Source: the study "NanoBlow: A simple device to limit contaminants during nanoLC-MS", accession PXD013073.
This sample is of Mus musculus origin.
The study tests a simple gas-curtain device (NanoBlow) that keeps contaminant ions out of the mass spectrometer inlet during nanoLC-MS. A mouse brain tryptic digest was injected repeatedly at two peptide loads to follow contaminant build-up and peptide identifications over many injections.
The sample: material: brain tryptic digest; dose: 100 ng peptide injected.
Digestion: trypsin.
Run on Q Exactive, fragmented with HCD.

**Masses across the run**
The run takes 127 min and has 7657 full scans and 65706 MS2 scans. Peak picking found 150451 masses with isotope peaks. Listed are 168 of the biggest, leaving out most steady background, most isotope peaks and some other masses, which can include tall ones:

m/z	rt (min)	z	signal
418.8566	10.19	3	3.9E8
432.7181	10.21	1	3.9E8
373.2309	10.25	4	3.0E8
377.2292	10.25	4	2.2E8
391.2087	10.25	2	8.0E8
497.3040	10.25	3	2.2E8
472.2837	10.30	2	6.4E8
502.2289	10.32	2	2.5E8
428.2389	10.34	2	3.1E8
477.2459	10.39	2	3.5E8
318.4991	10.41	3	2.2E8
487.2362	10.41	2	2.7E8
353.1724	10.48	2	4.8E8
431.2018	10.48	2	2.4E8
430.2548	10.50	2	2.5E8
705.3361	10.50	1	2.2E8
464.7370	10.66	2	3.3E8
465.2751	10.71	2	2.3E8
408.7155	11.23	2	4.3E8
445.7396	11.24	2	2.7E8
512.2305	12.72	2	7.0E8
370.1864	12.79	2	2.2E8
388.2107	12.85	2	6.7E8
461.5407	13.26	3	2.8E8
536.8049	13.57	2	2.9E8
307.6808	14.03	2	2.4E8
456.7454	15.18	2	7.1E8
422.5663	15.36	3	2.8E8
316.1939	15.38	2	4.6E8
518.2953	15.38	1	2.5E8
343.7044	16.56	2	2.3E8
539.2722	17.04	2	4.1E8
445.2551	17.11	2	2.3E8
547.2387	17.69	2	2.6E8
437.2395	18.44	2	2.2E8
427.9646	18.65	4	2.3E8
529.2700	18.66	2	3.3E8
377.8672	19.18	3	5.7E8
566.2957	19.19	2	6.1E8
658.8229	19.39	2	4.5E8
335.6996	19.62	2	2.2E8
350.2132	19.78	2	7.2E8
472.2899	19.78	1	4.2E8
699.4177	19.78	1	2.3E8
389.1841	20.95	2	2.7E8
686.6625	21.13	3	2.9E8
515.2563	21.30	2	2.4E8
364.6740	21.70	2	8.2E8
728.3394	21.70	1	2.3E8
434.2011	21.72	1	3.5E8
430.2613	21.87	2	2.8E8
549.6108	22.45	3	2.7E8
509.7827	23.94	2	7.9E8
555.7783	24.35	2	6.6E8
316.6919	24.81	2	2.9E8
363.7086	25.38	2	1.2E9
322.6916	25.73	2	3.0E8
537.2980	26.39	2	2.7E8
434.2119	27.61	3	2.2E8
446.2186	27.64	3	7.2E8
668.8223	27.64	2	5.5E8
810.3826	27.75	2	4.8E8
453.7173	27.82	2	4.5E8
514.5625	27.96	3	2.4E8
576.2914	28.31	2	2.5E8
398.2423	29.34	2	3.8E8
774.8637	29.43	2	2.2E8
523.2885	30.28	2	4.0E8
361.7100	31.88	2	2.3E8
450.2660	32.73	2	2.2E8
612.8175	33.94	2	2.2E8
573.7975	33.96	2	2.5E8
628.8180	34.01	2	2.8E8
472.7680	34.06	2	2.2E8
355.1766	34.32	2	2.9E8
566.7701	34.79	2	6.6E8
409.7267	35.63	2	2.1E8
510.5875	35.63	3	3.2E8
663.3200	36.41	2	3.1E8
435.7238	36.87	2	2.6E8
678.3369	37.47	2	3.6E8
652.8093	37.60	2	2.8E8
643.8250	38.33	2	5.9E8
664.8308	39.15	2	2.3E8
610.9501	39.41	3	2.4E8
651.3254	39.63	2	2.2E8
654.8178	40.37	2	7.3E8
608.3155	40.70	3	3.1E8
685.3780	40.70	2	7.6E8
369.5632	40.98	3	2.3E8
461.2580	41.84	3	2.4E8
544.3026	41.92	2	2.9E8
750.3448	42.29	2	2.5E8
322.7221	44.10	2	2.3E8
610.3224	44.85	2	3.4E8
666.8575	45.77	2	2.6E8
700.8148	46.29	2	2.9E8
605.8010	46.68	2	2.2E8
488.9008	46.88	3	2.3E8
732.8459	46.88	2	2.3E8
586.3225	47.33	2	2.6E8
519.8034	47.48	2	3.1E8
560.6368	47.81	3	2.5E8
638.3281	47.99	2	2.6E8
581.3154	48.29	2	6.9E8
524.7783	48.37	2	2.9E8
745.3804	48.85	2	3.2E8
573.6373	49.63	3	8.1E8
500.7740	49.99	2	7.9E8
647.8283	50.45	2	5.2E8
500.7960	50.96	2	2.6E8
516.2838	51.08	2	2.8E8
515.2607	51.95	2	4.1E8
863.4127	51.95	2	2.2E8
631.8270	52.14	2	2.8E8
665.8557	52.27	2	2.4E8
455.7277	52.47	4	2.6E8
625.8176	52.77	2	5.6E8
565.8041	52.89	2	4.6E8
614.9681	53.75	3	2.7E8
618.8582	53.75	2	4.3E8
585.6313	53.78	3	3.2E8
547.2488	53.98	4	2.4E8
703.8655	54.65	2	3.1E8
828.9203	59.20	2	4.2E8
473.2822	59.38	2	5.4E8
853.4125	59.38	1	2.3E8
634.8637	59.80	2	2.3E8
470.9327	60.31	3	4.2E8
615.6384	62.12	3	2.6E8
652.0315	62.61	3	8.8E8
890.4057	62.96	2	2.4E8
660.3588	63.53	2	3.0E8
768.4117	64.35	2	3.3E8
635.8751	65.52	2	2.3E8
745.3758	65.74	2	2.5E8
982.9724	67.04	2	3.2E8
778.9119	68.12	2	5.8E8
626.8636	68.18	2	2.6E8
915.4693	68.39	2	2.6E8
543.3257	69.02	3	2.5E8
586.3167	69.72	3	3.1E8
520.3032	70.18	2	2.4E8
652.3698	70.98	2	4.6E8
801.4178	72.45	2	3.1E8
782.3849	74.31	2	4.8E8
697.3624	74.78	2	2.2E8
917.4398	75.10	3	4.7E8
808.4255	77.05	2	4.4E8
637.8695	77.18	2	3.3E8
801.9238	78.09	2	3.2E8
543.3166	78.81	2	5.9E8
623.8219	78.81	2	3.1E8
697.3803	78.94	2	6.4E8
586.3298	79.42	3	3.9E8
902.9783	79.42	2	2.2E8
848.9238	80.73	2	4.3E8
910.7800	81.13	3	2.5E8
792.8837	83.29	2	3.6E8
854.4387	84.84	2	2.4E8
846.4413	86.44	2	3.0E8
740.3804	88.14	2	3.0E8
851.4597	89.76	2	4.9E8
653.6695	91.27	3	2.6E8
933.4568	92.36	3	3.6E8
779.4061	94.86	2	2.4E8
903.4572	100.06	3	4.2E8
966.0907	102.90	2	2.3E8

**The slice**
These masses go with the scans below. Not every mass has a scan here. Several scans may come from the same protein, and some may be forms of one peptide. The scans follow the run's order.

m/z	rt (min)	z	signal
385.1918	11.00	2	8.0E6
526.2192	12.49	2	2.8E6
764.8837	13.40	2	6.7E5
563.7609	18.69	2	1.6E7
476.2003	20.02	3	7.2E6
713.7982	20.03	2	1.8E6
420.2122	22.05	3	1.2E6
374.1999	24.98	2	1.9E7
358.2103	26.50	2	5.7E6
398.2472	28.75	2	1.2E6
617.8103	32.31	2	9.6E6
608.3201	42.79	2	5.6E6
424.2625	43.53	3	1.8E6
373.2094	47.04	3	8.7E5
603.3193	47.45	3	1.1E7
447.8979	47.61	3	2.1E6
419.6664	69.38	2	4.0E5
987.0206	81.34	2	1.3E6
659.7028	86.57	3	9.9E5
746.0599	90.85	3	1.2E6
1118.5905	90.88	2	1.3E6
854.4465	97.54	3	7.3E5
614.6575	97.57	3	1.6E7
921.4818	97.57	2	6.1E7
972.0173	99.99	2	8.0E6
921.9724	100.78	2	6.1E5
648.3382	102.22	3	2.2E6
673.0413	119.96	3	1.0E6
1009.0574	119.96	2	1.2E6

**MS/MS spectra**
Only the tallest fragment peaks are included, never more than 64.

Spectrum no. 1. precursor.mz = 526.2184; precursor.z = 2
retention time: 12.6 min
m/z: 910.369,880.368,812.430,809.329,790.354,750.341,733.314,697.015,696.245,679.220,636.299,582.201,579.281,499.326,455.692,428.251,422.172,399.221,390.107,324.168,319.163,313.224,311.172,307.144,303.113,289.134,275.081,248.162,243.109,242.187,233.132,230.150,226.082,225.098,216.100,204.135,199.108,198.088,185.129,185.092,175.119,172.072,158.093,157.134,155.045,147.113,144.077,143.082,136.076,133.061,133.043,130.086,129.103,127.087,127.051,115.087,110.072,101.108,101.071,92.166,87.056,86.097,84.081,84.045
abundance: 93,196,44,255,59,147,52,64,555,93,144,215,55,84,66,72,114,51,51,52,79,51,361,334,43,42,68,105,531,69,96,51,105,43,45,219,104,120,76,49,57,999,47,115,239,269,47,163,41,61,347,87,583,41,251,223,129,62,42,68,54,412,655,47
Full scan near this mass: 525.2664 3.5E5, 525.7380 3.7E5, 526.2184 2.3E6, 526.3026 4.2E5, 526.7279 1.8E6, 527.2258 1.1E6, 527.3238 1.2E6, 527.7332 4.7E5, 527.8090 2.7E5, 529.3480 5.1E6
Interpreted peaks:
147.113: y1
307.144: y2
422.172: y3
582.201: y4
696.245: y5
809.329: y6
880.368: y7
172.072: b2
243.109: b3
129.103: y1-H2O
130.086: y1-NH3
289.134: y2-H2O
679.220: y5-NH3
155.045: b2-NH3
225.098: b3-H2O
226.082: b3-NH3
144.077: a2
157.134: int AL-CO
185.129: int AL
275.081: int NC(cam)
390.107: int NC(cam)D
84.081: imm K-NH3
86.097: imm L/I
87.056: imm N
101.108: imm K
133.043: imm C(cam)
Potential peptides:
- GNALNC(cam)DC(cam)K - 99%

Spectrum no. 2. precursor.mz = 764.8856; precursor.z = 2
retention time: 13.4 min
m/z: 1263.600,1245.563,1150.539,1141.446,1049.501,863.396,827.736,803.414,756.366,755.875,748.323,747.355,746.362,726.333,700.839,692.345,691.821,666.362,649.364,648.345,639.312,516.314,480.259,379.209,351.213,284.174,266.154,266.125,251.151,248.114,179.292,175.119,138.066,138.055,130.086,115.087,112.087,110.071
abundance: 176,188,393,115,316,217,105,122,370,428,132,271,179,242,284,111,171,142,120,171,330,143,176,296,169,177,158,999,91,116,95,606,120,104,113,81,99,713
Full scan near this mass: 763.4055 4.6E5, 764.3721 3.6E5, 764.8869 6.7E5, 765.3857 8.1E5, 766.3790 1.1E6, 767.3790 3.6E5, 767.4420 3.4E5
Interpreted peaks:
284.174: y2
639.312: y5
726.333: y6
863.396: y7
1049.501: y9
1150.539: y10
700.839: y12^2+
266.125: b3
379.209: b4
480.259: b5
666.362: b7
803.414: b8
1245.563: b12
691.821: b13^2+
130.086: y1-NH3
692.345: y12-NH3^2+
248.114: b3-H2O
648.345: b7-H2O
351.213: a4
755.875: prec-H2O^2+
756.366: prec-NH3^2+
251.151: int HL
110.071: imm H
Potential peptides:
- AGHLTSVHSPEEHK - 99%

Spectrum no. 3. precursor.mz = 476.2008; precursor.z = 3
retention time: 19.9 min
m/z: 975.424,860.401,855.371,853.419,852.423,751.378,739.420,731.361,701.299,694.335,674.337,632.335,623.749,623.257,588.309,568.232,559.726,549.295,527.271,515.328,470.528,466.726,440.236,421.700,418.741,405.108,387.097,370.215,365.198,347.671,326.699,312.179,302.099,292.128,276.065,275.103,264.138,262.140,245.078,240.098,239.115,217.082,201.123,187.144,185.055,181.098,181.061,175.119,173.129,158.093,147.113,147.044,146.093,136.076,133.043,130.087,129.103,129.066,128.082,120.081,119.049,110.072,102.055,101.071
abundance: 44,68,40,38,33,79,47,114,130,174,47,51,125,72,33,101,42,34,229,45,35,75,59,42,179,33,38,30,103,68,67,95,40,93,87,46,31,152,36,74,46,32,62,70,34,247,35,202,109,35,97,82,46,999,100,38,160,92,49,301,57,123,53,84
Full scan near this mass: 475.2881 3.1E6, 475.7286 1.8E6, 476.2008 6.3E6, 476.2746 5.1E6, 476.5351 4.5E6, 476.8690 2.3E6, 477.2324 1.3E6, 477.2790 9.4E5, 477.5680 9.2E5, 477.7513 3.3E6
Interpreted peaks:
175.119: y1
312.179: y2
440.236: y3
527.271: y4
264.138: y4^2+
674.337: y5
731.361: y6
860.401: y7
975.424: y8
568.232: y9^2+
292.128: b2
158.093: y1-NH3
421.700: y7-H2O^2+
559.726: y9-NH3^2+
623.257: y10-H2O^2+
623.749: y10-NH3^2+
275.103: b2-NH3
470.528: prec-NH3^3+
217.082: int DE-CO
245.078: int DE
276.065: int C(cam)D
302.099: int DEG
387.097: int C(cam)DE-H2O
405.108: int C(cam)DE
101.071: imm Q
102.055: imm E
110.072: imm H
120.081: imm F
133.043: imm C(cam)
136.076: imm Y
Potential peptides:
- YQC(cam)DEGFSQHR - 99%

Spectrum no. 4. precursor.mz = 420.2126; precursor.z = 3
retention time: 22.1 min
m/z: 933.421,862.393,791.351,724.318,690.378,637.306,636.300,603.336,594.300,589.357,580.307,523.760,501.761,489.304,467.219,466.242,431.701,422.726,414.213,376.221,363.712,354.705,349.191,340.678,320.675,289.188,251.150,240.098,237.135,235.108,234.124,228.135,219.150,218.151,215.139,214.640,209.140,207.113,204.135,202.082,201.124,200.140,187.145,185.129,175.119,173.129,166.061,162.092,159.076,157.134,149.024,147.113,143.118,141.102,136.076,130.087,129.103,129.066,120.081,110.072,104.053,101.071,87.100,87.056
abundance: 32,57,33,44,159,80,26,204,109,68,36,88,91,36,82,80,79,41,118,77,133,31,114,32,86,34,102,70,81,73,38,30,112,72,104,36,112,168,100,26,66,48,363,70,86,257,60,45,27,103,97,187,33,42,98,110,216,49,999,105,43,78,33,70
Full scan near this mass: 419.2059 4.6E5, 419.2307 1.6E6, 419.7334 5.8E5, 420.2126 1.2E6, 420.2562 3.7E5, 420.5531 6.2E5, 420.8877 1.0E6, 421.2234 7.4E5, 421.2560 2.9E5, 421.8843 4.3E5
Interpreted peaks:
175.119: y1
214.640: y3^2+
349.191: y6^2+
422.726: y7^2+
466.242: y8^2+
501.761: y9^2+
340.678: y6-NH3^2+
240.098: b2-NH3
101.071: a1
414.213: prec-H2O^3+
120.081: imm F
Potential peptides:
- QQASFPGDRPR - 90%
Apparently also in the isolation window: FSNISAAK, charge 2, m/z 419.23; its peaks: y1 147.113, y2 218.151, b2 235.108, y3 289.188, y4 376.221, y5 489.304, y7 690.378

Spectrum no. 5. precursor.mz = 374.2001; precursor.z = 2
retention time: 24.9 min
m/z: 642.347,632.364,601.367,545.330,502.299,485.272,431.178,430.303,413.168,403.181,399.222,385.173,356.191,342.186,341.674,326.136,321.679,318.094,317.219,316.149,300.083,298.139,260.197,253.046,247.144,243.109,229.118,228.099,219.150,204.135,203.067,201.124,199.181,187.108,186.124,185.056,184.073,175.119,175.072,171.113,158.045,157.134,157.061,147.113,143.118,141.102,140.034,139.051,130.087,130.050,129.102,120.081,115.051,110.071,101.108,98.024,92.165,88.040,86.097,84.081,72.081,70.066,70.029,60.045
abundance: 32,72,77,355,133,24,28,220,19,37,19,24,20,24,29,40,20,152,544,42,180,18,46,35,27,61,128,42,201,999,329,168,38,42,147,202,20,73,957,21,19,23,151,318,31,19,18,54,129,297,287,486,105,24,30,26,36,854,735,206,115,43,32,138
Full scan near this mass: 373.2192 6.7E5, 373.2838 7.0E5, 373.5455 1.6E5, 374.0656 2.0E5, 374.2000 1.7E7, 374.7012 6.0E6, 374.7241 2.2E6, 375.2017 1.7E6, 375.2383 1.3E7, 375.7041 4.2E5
Interpreted peaks:
147.113: y1
204.135: y2
317.219: y3
430.303: y4
545.330: y5
632.364: y6
203.067: b2
318.094: b3
431.178: b4
129.102: y1-H2O
130.087: y1-NH3
186.124: y2-H2O
187.108: y2-NH3
185.056: b2-H2O
300.083: b3-H2O
413.168: b4-H2O
88.040: a1
175.072: a2
403.181: a4
143.118: int LG-CO
171.113: int LG
201.124: int DI-CO
229.118: int DI
298.139: int SDI-H2O
316.149: int SDI
399.222: int DILG
60.045: imm S
84.081: imm K-NH3
86.097: imm L/I
101.108: imm K
Potential peptides:
- DSDILGK - 99%

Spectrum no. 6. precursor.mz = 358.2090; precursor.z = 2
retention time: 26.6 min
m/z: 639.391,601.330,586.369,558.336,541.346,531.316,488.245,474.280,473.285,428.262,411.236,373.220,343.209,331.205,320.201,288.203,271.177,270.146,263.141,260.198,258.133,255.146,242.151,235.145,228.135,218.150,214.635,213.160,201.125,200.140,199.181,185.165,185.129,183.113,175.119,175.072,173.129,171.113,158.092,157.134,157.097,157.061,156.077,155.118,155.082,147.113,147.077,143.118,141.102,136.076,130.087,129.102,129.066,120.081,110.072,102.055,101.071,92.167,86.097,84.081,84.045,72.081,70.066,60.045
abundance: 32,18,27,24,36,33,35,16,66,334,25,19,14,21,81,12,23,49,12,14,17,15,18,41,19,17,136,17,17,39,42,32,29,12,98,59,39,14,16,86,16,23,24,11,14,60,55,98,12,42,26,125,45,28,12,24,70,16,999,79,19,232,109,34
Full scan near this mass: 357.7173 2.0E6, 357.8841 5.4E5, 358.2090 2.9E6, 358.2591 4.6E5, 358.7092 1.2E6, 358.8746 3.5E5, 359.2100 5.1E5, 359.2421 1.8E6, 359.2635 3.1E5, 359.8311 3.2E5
Interpreted peaks:
175.119: y1
428.262: y4
214.635: y4^2+
541.346: y5
271.177: y5^2+
175.072: b2
158.092: y1-NH3
411.236: y4-NH3
157.061: b2-H2O
270.146: b3-H2O
60.045: a1
147.077: a2
129.102: int GV-CO
155.082: int PG
157.097: int GV
173.129: int SL-CO
183.113: int SL-H2O
201.125: int SL
70.066: imm P
72.081: imm V
86.097: imm L/I
Potential peptides:
- SSLPGVR - 98%

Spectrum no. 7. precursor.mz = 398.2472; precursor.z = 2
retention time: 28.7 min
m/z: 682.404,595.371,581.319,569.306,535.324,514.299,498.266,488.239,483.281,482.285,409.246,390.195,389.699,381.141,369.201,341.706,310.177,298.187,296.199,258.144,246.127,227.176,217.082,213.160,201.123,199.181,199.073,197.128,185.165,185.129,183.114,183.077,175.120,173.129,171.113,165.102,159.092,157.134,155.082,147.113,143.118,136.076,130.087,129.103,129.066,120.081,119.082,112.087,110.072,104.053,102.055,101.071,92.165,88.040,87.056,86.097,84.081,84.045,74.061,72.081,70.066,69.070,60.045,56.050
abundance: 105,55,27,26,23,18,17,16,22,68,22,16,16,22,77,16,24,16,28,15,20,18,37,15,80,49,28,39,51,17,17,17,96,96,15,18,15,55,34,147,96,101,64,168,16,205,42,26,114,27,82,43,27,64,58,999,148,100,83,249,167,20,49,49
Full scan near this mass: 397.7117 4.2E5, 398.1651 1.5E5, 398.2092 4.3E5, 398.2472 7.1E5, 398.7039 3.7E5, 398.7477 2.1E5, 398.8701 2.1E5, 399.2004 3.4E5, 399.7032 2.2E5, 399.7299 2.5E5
Interpreted peaks:
175.120: y1
369.201: y3
482.285: y4
595.371: y5
298.187: y5^2+
682.404: y6
341.706: y6^2+
201.123: b2
183.114: b2-H2O
296.199: b3-H2O
173.129: a2
60.045: imm S
86.097: imm L/I
110.072: imm H
112.087: imm R-NH3
Potential peptides:
- ISLIGHR - 95%

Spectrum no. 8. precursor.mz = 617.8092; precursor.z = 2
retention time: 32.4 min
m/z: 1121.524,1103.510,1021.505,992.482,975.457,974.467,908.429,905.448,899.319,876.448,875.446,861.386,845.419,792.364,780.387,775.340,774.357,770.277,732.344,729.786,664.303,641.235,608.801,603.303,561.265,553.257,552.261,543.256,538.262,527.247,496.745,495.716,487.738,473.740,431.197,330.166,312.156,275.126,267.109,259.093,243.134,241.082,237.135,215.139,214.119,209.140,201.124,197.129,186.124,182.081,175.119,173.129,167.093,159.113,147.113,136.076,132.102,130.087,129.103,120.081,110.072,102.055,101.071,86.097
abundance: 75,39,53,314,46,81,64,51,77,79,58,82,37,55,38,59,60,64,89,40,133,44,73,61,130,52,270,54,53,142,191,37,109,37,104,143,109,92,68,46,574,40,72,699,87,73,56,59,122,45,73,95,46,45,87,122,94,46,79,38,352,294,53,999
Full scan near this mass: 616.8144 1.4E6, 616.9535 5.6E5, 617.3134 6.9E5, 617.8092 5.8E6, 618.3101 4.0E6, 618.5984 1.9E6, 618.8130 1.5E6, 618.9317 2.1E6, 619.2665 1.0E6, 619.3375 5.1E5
Interpreted peaks:
132.102: y1
527.247: y4
664.303: y5
792.364: y6
905.448: y7
992.482: y8
496.745: y8^2+
1121.524: y9
561.265: y9^2+
243.134: b2
330.166: b3
974.467: b8
487.738: b8^2+
1103.510: b9
552.261: b9^2+
774.357: y6-H2O
775.340: y6-NH3
975.457: y8-NH3
312.156: b3-H2O
543.256: b9-H2O^2+
215.139: a2
608.801: prec-H2O^2+
173.129: int SL-CO
201.124: int SL
241.082: int EE-H2O
259.093: int EE
267.109: int HE
275.126: int HH
86.097: imm L/I
101.071: imm Q
102.055: imm E
110.072: imm H
Potential peptides:
- LESLQHHEEL - 99%

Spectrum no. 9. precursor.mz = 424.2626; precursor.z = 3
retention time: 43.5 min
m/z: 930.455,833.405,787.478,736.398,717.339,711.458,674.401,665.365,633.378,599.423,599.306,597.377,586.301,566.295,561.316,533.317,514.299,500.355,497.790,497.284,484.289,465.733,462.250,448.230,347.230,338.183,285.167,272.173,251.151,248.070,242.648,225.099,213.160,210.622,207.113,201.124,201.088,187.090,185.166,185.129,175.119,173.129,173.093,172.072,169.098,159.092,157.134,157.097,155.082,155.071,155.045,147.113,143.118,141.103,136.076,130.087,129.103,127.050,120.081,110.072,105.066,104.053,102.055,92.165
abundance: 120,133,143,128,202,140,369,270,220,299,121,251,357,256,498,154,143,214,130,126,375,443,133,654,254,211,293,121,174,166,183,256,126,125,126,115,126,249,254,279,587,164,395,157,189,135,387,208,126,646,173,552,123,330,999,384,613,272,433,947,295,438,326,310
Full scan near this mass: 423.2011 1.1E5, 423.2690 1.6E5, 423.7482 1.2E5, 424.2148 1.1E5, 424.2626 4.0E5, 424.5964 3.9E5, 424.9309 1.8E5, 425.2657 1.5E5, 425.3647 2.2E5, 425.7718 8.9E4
Interpreted peaks:
147.113: y1
347.230: y3
484.289: y4
242.648: y4^2+
597.377: y5
285.167: b2
448.230: b3
561.316: b4
674.401: b5
787.478: b6
129.103: y1-H2O
130.087: y1-NH3
497.284: b8-H2O^2+
533.317: a4
338.183: int LHS
110.072: imm H
136.076: imm Y
497.790: b8-H2O^2+ M+1
Potential peptides:
- RQYLLLHSLK - 99%
Apparently also in the isolation window: GNPAPSFHWTR, charge 3, m/z 423.88; its peaks: b2 172.072, y1 175.119, y3 462.250, y4 599.306, y6 833.405, y7 930.455

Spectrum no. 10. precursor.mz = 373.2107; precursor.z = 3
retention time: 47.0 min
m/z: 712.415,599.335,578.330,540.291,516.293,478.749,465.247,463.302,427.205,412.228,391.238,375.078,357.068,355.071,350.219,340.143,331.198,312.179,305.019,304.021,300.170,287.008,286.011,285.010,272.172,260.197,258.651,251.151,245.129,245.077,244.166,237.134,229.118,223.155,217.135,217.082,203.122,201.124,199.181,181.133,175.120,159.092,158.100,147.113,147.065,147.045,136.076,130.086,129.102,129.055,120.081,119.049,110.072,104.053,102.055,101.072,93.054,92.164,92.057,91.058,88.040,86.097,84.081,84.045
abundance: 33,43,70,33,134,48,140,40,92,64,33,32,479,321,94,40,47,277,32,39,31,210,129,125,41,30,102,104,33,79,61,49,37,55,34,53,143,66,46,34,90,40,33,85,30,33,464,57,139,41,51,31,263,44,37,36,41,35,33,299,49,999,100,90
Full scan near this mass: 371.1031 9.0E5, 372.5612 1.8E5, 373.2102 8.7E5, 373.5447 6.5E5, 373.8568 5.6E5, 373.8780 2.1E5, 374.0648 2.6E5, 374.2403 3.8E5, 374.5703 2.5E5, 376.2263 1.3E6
Interpreted peaks:
175.120: y1
312.179: y2
427.205: y3
540.291: y4
251.151: b2
350.219: b3
465.247: b4
578.330: b5
223.155: a2
86.097: imm L/I
88.040: imm D
110.072: imm H
Potential peptides:
- HLVDLLDHR - 99%

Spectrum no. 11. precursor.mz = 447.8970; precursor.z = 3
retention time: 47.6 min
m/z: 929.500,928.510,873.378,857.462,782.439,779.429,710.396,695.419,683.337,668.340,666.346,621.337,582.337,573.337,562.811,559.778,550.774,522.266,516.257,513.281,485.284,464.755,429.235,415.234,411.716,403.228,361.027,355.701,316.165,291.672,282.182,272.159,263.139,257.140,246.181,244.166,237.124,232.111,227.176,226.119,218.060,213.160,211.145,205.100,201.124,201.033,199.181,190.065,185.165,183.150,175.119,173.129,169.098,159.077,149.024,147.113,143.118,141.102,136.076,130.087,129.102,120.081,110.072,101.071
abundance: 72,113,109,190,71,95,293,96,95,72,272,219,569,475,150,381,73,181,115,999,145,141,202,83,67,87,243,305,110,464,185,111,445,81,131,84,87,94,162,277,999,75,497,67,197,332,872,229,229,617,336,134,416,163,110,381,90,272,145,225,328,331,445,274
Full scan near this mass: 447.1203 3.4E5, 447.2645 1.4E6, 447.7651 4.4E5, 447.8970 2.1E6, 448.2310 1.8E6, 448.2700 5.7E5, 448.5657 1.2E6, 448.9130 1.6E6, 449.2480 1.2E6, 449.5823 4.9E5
Interpreted peaks:
175.119: y1
403.228: y3
573.337: y5
710.396: y6
355.701: y6^2+
857.462: y7
429.235: y7^2+
928.510: y8
464.755: y8^2+
513.281: y9^2+
562.811: y10^2+
218.060: b2
190.065: a2
316.165: int PAF
415.234: int VPAF
110.072: imm H
120.081: imm F
Potential peptides:
- GC(cam)VPAFHGIVER - 99%

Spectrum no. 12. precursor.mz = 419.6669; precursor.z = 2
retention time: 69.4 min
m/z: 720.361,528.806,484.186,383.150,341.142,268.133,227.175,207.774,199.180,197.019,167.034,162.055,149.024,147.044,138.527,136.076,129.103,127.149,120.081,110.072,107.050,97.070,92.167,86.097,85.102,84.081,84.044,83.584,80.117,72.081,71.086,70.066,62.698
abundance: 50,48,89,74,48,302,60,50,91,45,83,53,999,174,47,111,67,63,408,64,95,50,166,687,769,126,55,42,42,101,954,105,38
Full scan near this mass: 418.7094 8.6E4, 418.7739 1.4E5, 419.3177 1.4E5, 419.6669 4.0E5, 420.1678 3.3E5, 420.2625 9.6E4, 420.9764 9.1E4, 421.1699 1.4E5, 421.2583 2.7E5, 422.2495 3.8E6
Interpreted peaks:
84.044: imm E-H2O
84.081: imm K-NH3
Potential peptides:
- KEM(ox)GDEN - 50%

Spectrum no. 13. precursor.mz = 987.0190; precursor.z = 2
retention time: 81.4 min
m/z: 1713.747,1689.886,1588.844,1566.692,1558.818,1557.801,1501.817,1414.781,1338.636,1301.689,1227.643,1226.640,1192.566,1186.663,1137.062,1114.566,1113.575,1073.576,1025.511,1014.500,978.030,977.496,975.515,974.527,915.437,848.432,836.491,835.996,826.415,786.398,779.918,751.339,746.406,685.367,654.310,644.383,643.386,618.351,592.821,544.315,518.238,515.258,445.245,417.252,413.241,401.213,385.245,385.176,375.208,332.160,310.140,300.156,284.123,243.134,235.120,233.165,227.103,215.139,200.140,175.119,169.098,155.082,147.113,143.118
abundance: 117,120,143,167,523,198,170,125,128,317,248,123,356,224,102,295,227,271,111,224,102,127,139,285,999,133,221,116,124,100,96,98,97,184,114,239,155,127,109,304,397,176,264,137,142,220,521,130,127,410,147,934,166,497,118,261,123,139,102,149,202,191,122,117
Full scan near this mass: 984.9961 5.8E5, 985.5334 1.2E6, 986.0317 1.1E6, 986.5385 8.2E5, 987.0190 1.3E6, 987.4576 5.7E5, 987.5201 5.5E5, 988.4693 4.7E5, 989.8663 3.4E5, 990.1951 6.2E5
Interpreted peaks:
147.113: y1
618.351: y5
746.406: y6
974.527: y8
1073.576: y9
1186.663: y10
1301.689: y11
1414.781: y12
1501.817: y13
1588.844: y14
1689.886: y15
155.082: b2
284.123: b3
385.176: b4
786.398: y14-NH3^2+
654.310: b7-H2O
1338.636: b13-NH3
Potential peptides:
- GPETSSLDLVDIQTQLEK - 99%
Apparently also in the isolation window: LEGIPAYIVVPQTAPNC(cam)K, charge 2, m/z 985.53; its peaks: b2 243.134, b3 300.156, b4 413.241, y4 518.238, y8 915.437, y9 1014.500, y10 1113.575

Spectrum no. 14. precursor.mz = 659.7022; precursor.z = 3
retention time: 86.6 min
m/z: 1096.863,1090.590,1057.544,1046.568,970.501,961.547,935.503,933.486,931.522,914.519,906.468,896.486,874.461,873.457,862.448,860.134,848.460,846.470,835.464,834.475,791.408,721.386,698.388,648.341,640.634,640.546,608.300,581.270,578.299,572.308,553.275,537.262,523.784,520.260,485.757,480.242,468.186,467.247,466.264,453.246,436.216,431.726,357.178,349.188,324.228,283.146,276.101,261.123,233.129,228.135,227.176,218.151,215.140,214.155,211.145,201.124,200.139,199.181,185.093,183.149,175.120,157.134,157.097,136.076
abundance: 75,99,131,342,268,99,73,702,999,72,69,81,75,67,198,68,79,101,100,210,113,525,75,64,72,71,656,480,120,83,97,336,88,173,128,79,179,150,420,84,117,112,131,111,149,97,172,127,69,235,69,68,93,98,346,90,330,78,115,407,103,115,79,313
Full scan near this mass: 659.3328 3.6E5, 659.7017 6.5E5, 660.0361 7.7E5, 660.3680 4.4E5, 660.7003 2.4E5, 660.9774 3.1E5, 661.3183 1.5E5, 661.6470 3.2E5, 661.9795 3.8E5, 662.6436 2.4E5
Interpreted peaks:
175.120: y1
349.188: y3
436.216: y4
537.262: y5
608.300: y6
721.386: y7
834.475: y8
931.522: y9
466.264: y9^2+
468.186: b4
581.270: b5
791.408: b7
862.448: b8
431.726: b8^2+
933.486: b9
467.247: b9^2+
1046.568: b10
523.784: b10^2+
572.308: b11^2+
553.275: a5
183.149: int IP-CO
199.181: int LL-CO
211.145: int IP
227.176: int LL
324.228: int IPL
Potential peptides:
- SQDHIPLAALPLLATSSSR - 99%

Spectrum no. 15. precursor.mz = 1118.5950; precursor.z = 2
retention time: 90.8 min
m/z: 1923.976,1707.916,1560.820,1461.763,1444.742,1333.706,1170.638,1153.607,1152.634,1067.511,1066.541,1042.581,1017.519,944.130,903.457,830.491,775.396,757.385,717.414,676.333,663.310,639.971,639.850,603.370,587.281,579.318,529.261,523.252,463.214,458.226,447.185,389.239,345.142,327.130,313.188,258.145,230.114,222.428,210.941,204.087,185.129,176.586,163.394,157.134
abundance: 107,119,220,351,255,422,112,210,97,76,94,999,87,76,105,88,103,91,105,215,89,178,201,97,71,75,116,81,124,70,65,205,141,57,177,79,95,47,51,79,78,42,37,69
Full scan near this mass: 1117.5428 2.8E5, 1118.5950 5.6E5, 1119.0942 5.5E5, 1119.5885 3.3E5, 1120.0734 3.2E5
Interpreted peaks:
389.239: y3
603.370: y5
717.414: y6
830.491: y7
1042.581: y9
1170.638: y10
1333.706: y11
1461.763: y12
1560.820: y13
1707.916: y14
1923.976: y16
185.129: b2
313.188: b3
529.261: b5
676.333: b6
775.396: b7
903.457: b8
258.145: y2-H2O
1152.634: y10-H2O
1153.607: y10-NH3
1444.742: y12-NH3
1017.519: y17-H2O^2+
757.385: b7-H2O
157.134: a2
230.114: int QT
327.130: int QTD-H2O
345.142: int QTD
458.226: int IQTD
Potential peptides:
- AIQTDFVQYQPDLNTILEK - 90%

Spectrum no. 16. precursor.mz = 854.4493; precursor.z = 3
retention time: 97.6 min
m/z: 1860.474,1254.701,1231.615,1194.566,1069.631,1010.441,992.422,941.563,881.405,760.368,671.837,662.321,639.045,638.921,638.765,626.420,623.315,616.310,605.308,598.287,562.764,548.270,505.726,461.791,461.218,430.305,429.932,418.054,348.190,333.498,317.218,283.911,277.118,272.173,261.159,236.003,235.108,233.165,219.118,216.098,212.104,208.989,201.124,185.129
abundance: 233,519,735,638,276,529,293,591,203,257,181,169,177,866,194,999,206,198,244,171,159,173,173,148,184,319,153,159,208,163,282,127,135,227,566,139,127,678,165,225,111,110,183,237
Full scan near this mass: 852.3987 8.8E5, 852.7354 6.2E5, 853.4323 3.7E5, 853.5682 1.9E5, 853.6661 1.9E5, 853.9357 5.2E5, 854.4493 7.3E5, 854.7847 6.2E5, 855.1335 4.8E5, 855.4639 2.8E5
Interpreted peaks:
317.218: y3
430.305: y4
626.420: y6
941.563: y9
1069.631: y10
1254.701: y12
623.315: b6
881.405: b8
1010.441: b9
505.726: b9^2+
1194.566: b11
605.308: b6-H2O
992.422: b9-H2O
185.129: int LA
201.124: int SL
216.098: int QS
Potential peptides:
- EHAATLEEELALGQQSLDPVLGLK - 90%

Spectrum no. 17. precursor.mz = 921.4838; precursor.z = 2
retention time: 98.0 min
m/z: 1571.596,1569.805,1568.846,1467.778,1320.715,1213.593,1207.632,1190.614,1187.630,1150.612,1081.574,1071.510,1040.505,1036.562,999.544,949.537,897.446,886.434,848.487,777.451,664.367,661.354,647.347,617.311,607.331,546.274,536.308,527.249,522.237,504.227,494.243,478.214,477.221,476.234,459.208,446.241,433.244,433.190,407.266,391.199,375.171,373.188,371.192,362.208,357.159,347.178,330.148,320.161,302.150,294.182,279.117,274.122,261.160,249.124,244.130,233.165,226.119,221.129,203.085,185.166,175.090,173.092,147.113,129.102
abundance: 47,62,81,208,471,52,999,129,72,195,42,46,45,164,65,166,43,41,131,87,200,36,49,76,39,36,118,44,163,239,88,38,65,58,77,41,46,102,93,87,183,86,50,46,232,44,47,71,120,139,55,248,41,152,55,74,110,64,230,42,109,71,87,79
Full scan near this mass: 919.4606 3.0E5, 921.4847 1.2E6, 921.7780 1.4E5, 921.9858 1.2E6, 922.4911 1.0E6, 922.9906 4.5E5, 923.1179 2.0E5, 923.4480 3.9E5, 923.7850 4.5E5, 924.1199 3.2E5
Interpreted peaks:
147.113: y1
294.182: y2
407.266: y3
536.308: y4
664.367: y5
777.451: y6
848.487: y7
949.537: y8
1036.562: y9
1150.612: y10
1207.632: y11
1320.715: y12
1467.778: y13
1568.846: y14
203.085: b2
274.122: b3
375.171: b4
522.237: b5
129.102: y1-H2O
1190.614: y11-NH3
357.159: b4-H2O
504.227: b5-H2O
617.311: b6-H2O
175.090: a2
347.178: a4
494.243: a5
173.092: int AT
221.129: int TF-CO
226.119: int AAT-H2O
233.165: int FI-CO
244.130: int AAT
249.124: int TF
261.160: int FI
302.150: int ATF-H2O
320.161: int ATF
362.208: int TFI
371.192: int IQE
391.199: int AATF
433.244: int ATFI
Potential peptides:
- MAATFIGNSTAIQELFK - 99%

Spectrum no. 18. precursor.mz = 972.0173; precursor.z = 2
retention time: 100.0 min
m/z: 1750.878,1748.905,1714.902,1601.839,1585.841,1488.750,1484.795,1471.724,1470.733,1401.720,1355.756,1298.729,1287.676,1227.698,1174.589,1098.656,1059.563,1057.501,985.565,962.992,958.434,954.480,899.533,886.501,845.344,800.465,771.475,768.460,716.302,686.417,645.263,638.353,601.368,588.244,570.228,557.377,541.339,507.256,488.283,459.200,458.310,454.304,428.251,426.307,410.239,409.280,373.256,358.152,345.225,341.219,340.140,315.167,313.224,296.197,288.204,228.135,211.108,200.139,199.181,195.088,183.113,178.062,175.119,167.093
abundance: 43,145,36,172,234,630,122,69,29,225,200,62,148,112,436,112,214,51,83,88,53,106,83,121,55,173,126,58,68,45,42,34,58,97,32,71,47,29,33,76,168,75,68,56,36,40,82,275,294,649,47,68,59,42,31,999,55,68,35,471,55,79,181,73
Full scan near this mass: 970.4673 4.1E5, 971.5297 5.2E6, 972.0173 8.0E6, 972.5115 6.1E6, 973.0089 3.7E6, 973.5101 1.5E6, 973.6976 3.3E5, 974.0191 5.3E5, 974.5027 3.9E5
Interpreted peaks:
175.119: y1
373.256: y3
488.283: y4
601.368: y5
771.475: y7
886.501: y8
985.565: y9
1098.656: y10
1227.698: y11
1298.729: y12
1355.756: y13
1484.795: y14
1585.841: y15
1748.905: y16
195.088: b2
358.152: b3
459.200: b4
588.244: b5
645.263: b6
716.302: b7
845.344: b8
958.434: b9
1057.501: b10
340.140: b3-H2O
570.228: b5-H2O
1750.878: b17-H2O
167.093: a2
962.992: prec-H2O^2+
Potential peptides:
- GHYTEGAELVDAVLDVVR - 90%
Apparently also in the isolation window: LNIISNLDC(cam)VNEVIGIR, charge 2, m/z 971.53; its peaks: b2 228.135, y2 288.204, b3 341.219, y3 345.225, b4 454.304, y4 458.310, b5 541.339, y5 557.377, y6 686.417, b7 768.460, y7 800.465, y8 899.533, y9 1059.563, y10 1174.589, y11 1287.676, y12 1401.720, y13 1488.750, y14 1601.839

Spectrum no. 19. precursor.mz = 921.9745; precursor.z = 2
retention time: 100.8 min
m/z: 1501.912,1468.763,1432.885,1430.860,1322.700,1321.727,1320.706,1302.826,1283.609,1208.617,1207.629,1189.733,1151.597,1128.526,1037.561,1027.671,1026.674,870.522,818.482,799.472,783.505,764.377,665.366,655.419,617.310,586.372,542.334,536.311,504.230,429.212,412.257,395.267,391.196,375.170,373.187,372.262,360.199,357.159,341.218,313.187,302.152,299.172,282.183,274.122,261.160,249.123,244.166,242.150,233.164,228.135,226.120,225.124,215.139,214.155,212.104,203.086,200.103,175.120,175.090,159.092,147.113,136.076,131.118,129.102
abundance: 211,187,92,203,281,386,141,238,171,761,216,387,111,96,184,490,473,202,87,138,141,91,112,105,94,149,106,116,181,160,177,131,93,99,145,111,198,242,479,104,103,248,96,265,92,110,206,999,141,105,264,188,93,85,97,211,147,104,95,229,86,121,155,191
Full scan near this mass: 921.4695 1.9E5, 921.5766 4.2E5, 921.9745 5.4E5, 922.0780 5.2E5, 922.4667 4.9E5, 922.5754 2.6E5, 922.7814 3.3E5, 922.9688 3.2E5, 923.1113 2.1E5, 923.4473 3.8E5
Compared with scan 17, the neutral mass is about 0.98 Da heavier. Shared peaks include scan 17's b2, b3, b4, y1 and y4. Shifted by that mass: scan 17's y9 to 1037.561, y10 to 1151.597, y11 to 1208.617, y13 to 1468.763.
Interpreted peaks:
147.113: y1
536.311: y4
1037.561: y9
1151.597: y10
1208.617: y11
1468.763: y13
203.086: b2
274.122: b3
375.170: b4
129.102: y1-H2O
357.159: b4-H2O
504.230: b5-H2O
617.310: b6-H2O
175.090: a2
391.196: int AATF
Potential peptides:
- MAATFIGNSTAIQ(deam)ELFK - 90%
- MAATFIGN(deam)STAIQELFK - 5%
These differ only in where the modification sits.

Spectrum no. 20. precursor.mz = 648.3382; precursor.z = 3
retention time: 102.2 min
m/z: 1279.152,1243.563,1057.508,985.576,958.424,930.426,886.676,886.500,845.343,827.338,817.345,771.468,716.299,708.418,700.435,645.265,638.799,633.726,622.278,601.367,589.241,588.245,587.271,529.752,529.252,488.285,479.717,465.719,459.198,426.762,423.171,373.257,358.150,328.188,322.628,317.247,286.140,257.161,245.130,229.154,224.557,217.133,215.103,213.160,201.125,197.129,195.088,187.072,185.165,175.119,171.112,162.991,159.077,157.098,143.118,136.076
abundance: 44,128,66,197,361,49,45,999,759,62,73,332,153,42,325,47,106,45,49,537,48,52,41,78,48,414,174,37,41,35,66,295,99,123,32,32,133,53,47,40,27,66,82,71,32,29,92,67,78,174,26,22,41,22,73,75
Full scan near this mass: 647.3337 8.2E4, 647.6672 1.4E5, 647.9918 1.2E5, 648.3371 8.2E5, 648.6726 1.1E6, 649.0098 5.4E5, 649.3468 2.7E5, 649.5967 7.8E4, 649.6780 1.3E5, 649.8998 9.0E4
The same neutral mass as scan 18, at another charge, but 2 min later. Recurring here: scan 18's b10, y1, y3, y4, y5, y7, y8 and y9.
Interpreted peaks:
175.119: y1
373.257: y3
488.285: y4
601.367: y5
700.435: y6
771.468: y7
886.500: y8
985.576: y9
195.088: b2
358.150: b3
459.198: b4
588.245: b5
645.265: b6
716.299: b7
845.343: b8
423.171: b8^2+
958.424: b9
479.717: b9^2+
1057.508: b10
529.252: b10^2+
1243.563: b12
622.278: b12^2+
257.161: y2-NH3
827.338: b8-H2O
817.345: a8
143.118: int AV-CO
159.077: int EG-CO
171.112: int AV
185.165: int LV-CO
187.072: int EG
213.160: int LV
215.103: int VD
286.140: int VDA
328.188: int LVD
136.076: imm Y
Potential peptides:
- GHYTEGAELVDAVLDVVR - 99%

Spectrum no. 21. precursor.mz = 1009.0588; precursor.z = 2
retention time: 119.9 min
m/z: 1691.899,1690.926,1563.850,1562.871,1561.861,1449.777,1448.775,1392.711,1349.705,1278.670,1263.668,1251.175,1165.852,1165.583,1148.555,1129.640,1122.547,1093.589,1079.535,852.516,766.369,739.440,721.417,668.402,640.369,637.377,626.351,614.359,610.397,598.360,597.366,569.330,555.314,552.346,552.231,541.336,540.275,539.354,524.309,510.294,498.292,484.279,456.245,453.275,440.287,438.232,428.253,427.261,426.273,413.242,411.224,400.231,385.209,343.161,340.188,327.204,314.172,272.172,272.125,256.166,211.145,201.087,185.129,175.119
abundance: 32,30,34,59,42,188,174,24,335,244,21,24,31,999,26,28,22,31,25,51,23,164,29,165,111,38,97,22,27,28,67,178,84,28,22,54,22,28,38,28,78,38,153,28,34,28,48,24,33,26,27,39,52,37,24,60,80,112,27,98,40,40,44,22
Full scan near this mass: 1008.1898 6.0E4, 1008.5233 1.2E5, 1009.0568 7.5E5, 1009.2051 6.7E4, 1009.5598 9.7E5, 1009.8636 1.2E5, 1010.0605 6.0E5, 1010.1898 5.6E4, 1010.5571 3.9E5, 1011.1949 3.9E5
Interpreted peaks:
175.119: y1
272.172: y2
400.231: y3
614.359: y5
1165.583: y9
1278.670: y10
1349.705: y11
1448.775: y12
1561.861: y13
256.166: b3
327.204: b4
456.245: b5
569.330: b6
668.402: b7
739.440: b8
852.516: b9
1148.555: y9-NH3
438.232: b5-H2O
428.253: a5
541.336: a6
185.129: int AL
201.087: int AE
211.145: int LP
314.172: int LAE
385.209: int ALAE
413.242: int AELV
552.231: int PC(cam)FF
1449.777: y12 M+1
1562.871: y13 M+1
Potential peptides:
- AALAELVALPC(cam)FFTLQPR - 99%

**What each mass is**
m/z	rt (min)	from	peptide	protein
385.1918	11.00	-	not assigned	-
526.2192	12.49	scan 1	GNALNC(cam)DC(cam)K	Lgi3
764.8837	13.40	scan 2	AGHLTSVHSPEEHK	Ncan
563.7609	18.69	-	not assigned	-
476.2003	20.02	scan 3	YQC(cam)DEGFSQHR	Ncan
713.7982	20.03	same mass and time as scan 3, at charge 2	YQC(cam)DEGFSQHR	Ncan
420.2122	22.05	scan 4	QQASFPGDRPR	Nfasc
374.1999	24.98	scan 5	DSDILGK	Hspe1
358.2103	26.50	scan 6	SSLPGVR	Ncan
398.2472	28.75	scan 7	ISLIGHR	Anks1b
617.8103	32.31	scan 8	LESLQHHEEL	Pfkp
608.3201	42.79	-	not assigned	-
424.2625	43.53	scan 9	RQYLLLHSLK	Cand1
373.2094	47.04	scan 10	HLVDLLDHR	Pkp4
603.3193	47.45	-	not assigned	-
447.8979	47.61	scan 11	GC(cam)VPAFHGIVER	Itpka
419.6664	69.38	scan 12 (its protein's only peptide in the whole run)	KEM(ox)GDEN (only a guess)	C1ra (or a close relative), if the peptide is right (rests on one peptide)
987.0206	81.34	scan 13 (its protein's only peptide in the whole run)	GPETSSLDLVDIQTQLEK	Pex5l (rests on one peptide)
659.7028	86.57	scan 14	SQDHIPLAALPLLATSSSR	Pitpnm1
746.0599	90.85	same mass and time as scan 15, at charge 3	AIQTDFVQYQPDLNTILEK	Snph
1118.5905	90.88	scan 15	AIQTDFVQYQPDLNTILEK	Snph
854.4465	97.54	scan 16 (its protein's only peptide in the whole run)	EHAATLEEELALGQQSLDPVLGLK	Pomgnt2 (rests on one peptide)
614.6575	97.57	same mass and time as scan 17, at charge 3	MAATFIGNSTAIQELFK	Tubb4a
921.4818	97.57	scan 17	MAATFIGNSTAIQELFK	Tubb4a
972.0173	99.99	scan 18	GHYTEGAELVDAVLDVVR	Tubb4a
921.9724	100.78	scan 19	MAATFIGNSTAIQ(deam)ELFK (site uncertain)	Tubb4a
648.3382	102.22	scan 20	GHYTEGAELVDAVLDVVR	Tubb4a
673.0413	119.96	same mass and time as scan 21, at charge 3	AALAELVALPC(cam)FFTLQPR	Ncan
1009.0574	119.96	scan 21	AALAELVALPC(cam)FFTLQPR	Ncan

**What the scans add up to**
- Scans 2, 3, 6 and 21: 4 peptides of Neurocan core protein (Ncan, P55066). These scans cover residues 48-65, 231-237, 1072-1085 and 1194-1204 of its 1268 residues.
- Scans 17, 18, 19 and 20: 2 peptides of Tubulin beta-4A chain (Tubb4a, Q9D6F9). These scans cover residues 104-121 and 363-379 of its 444 residues.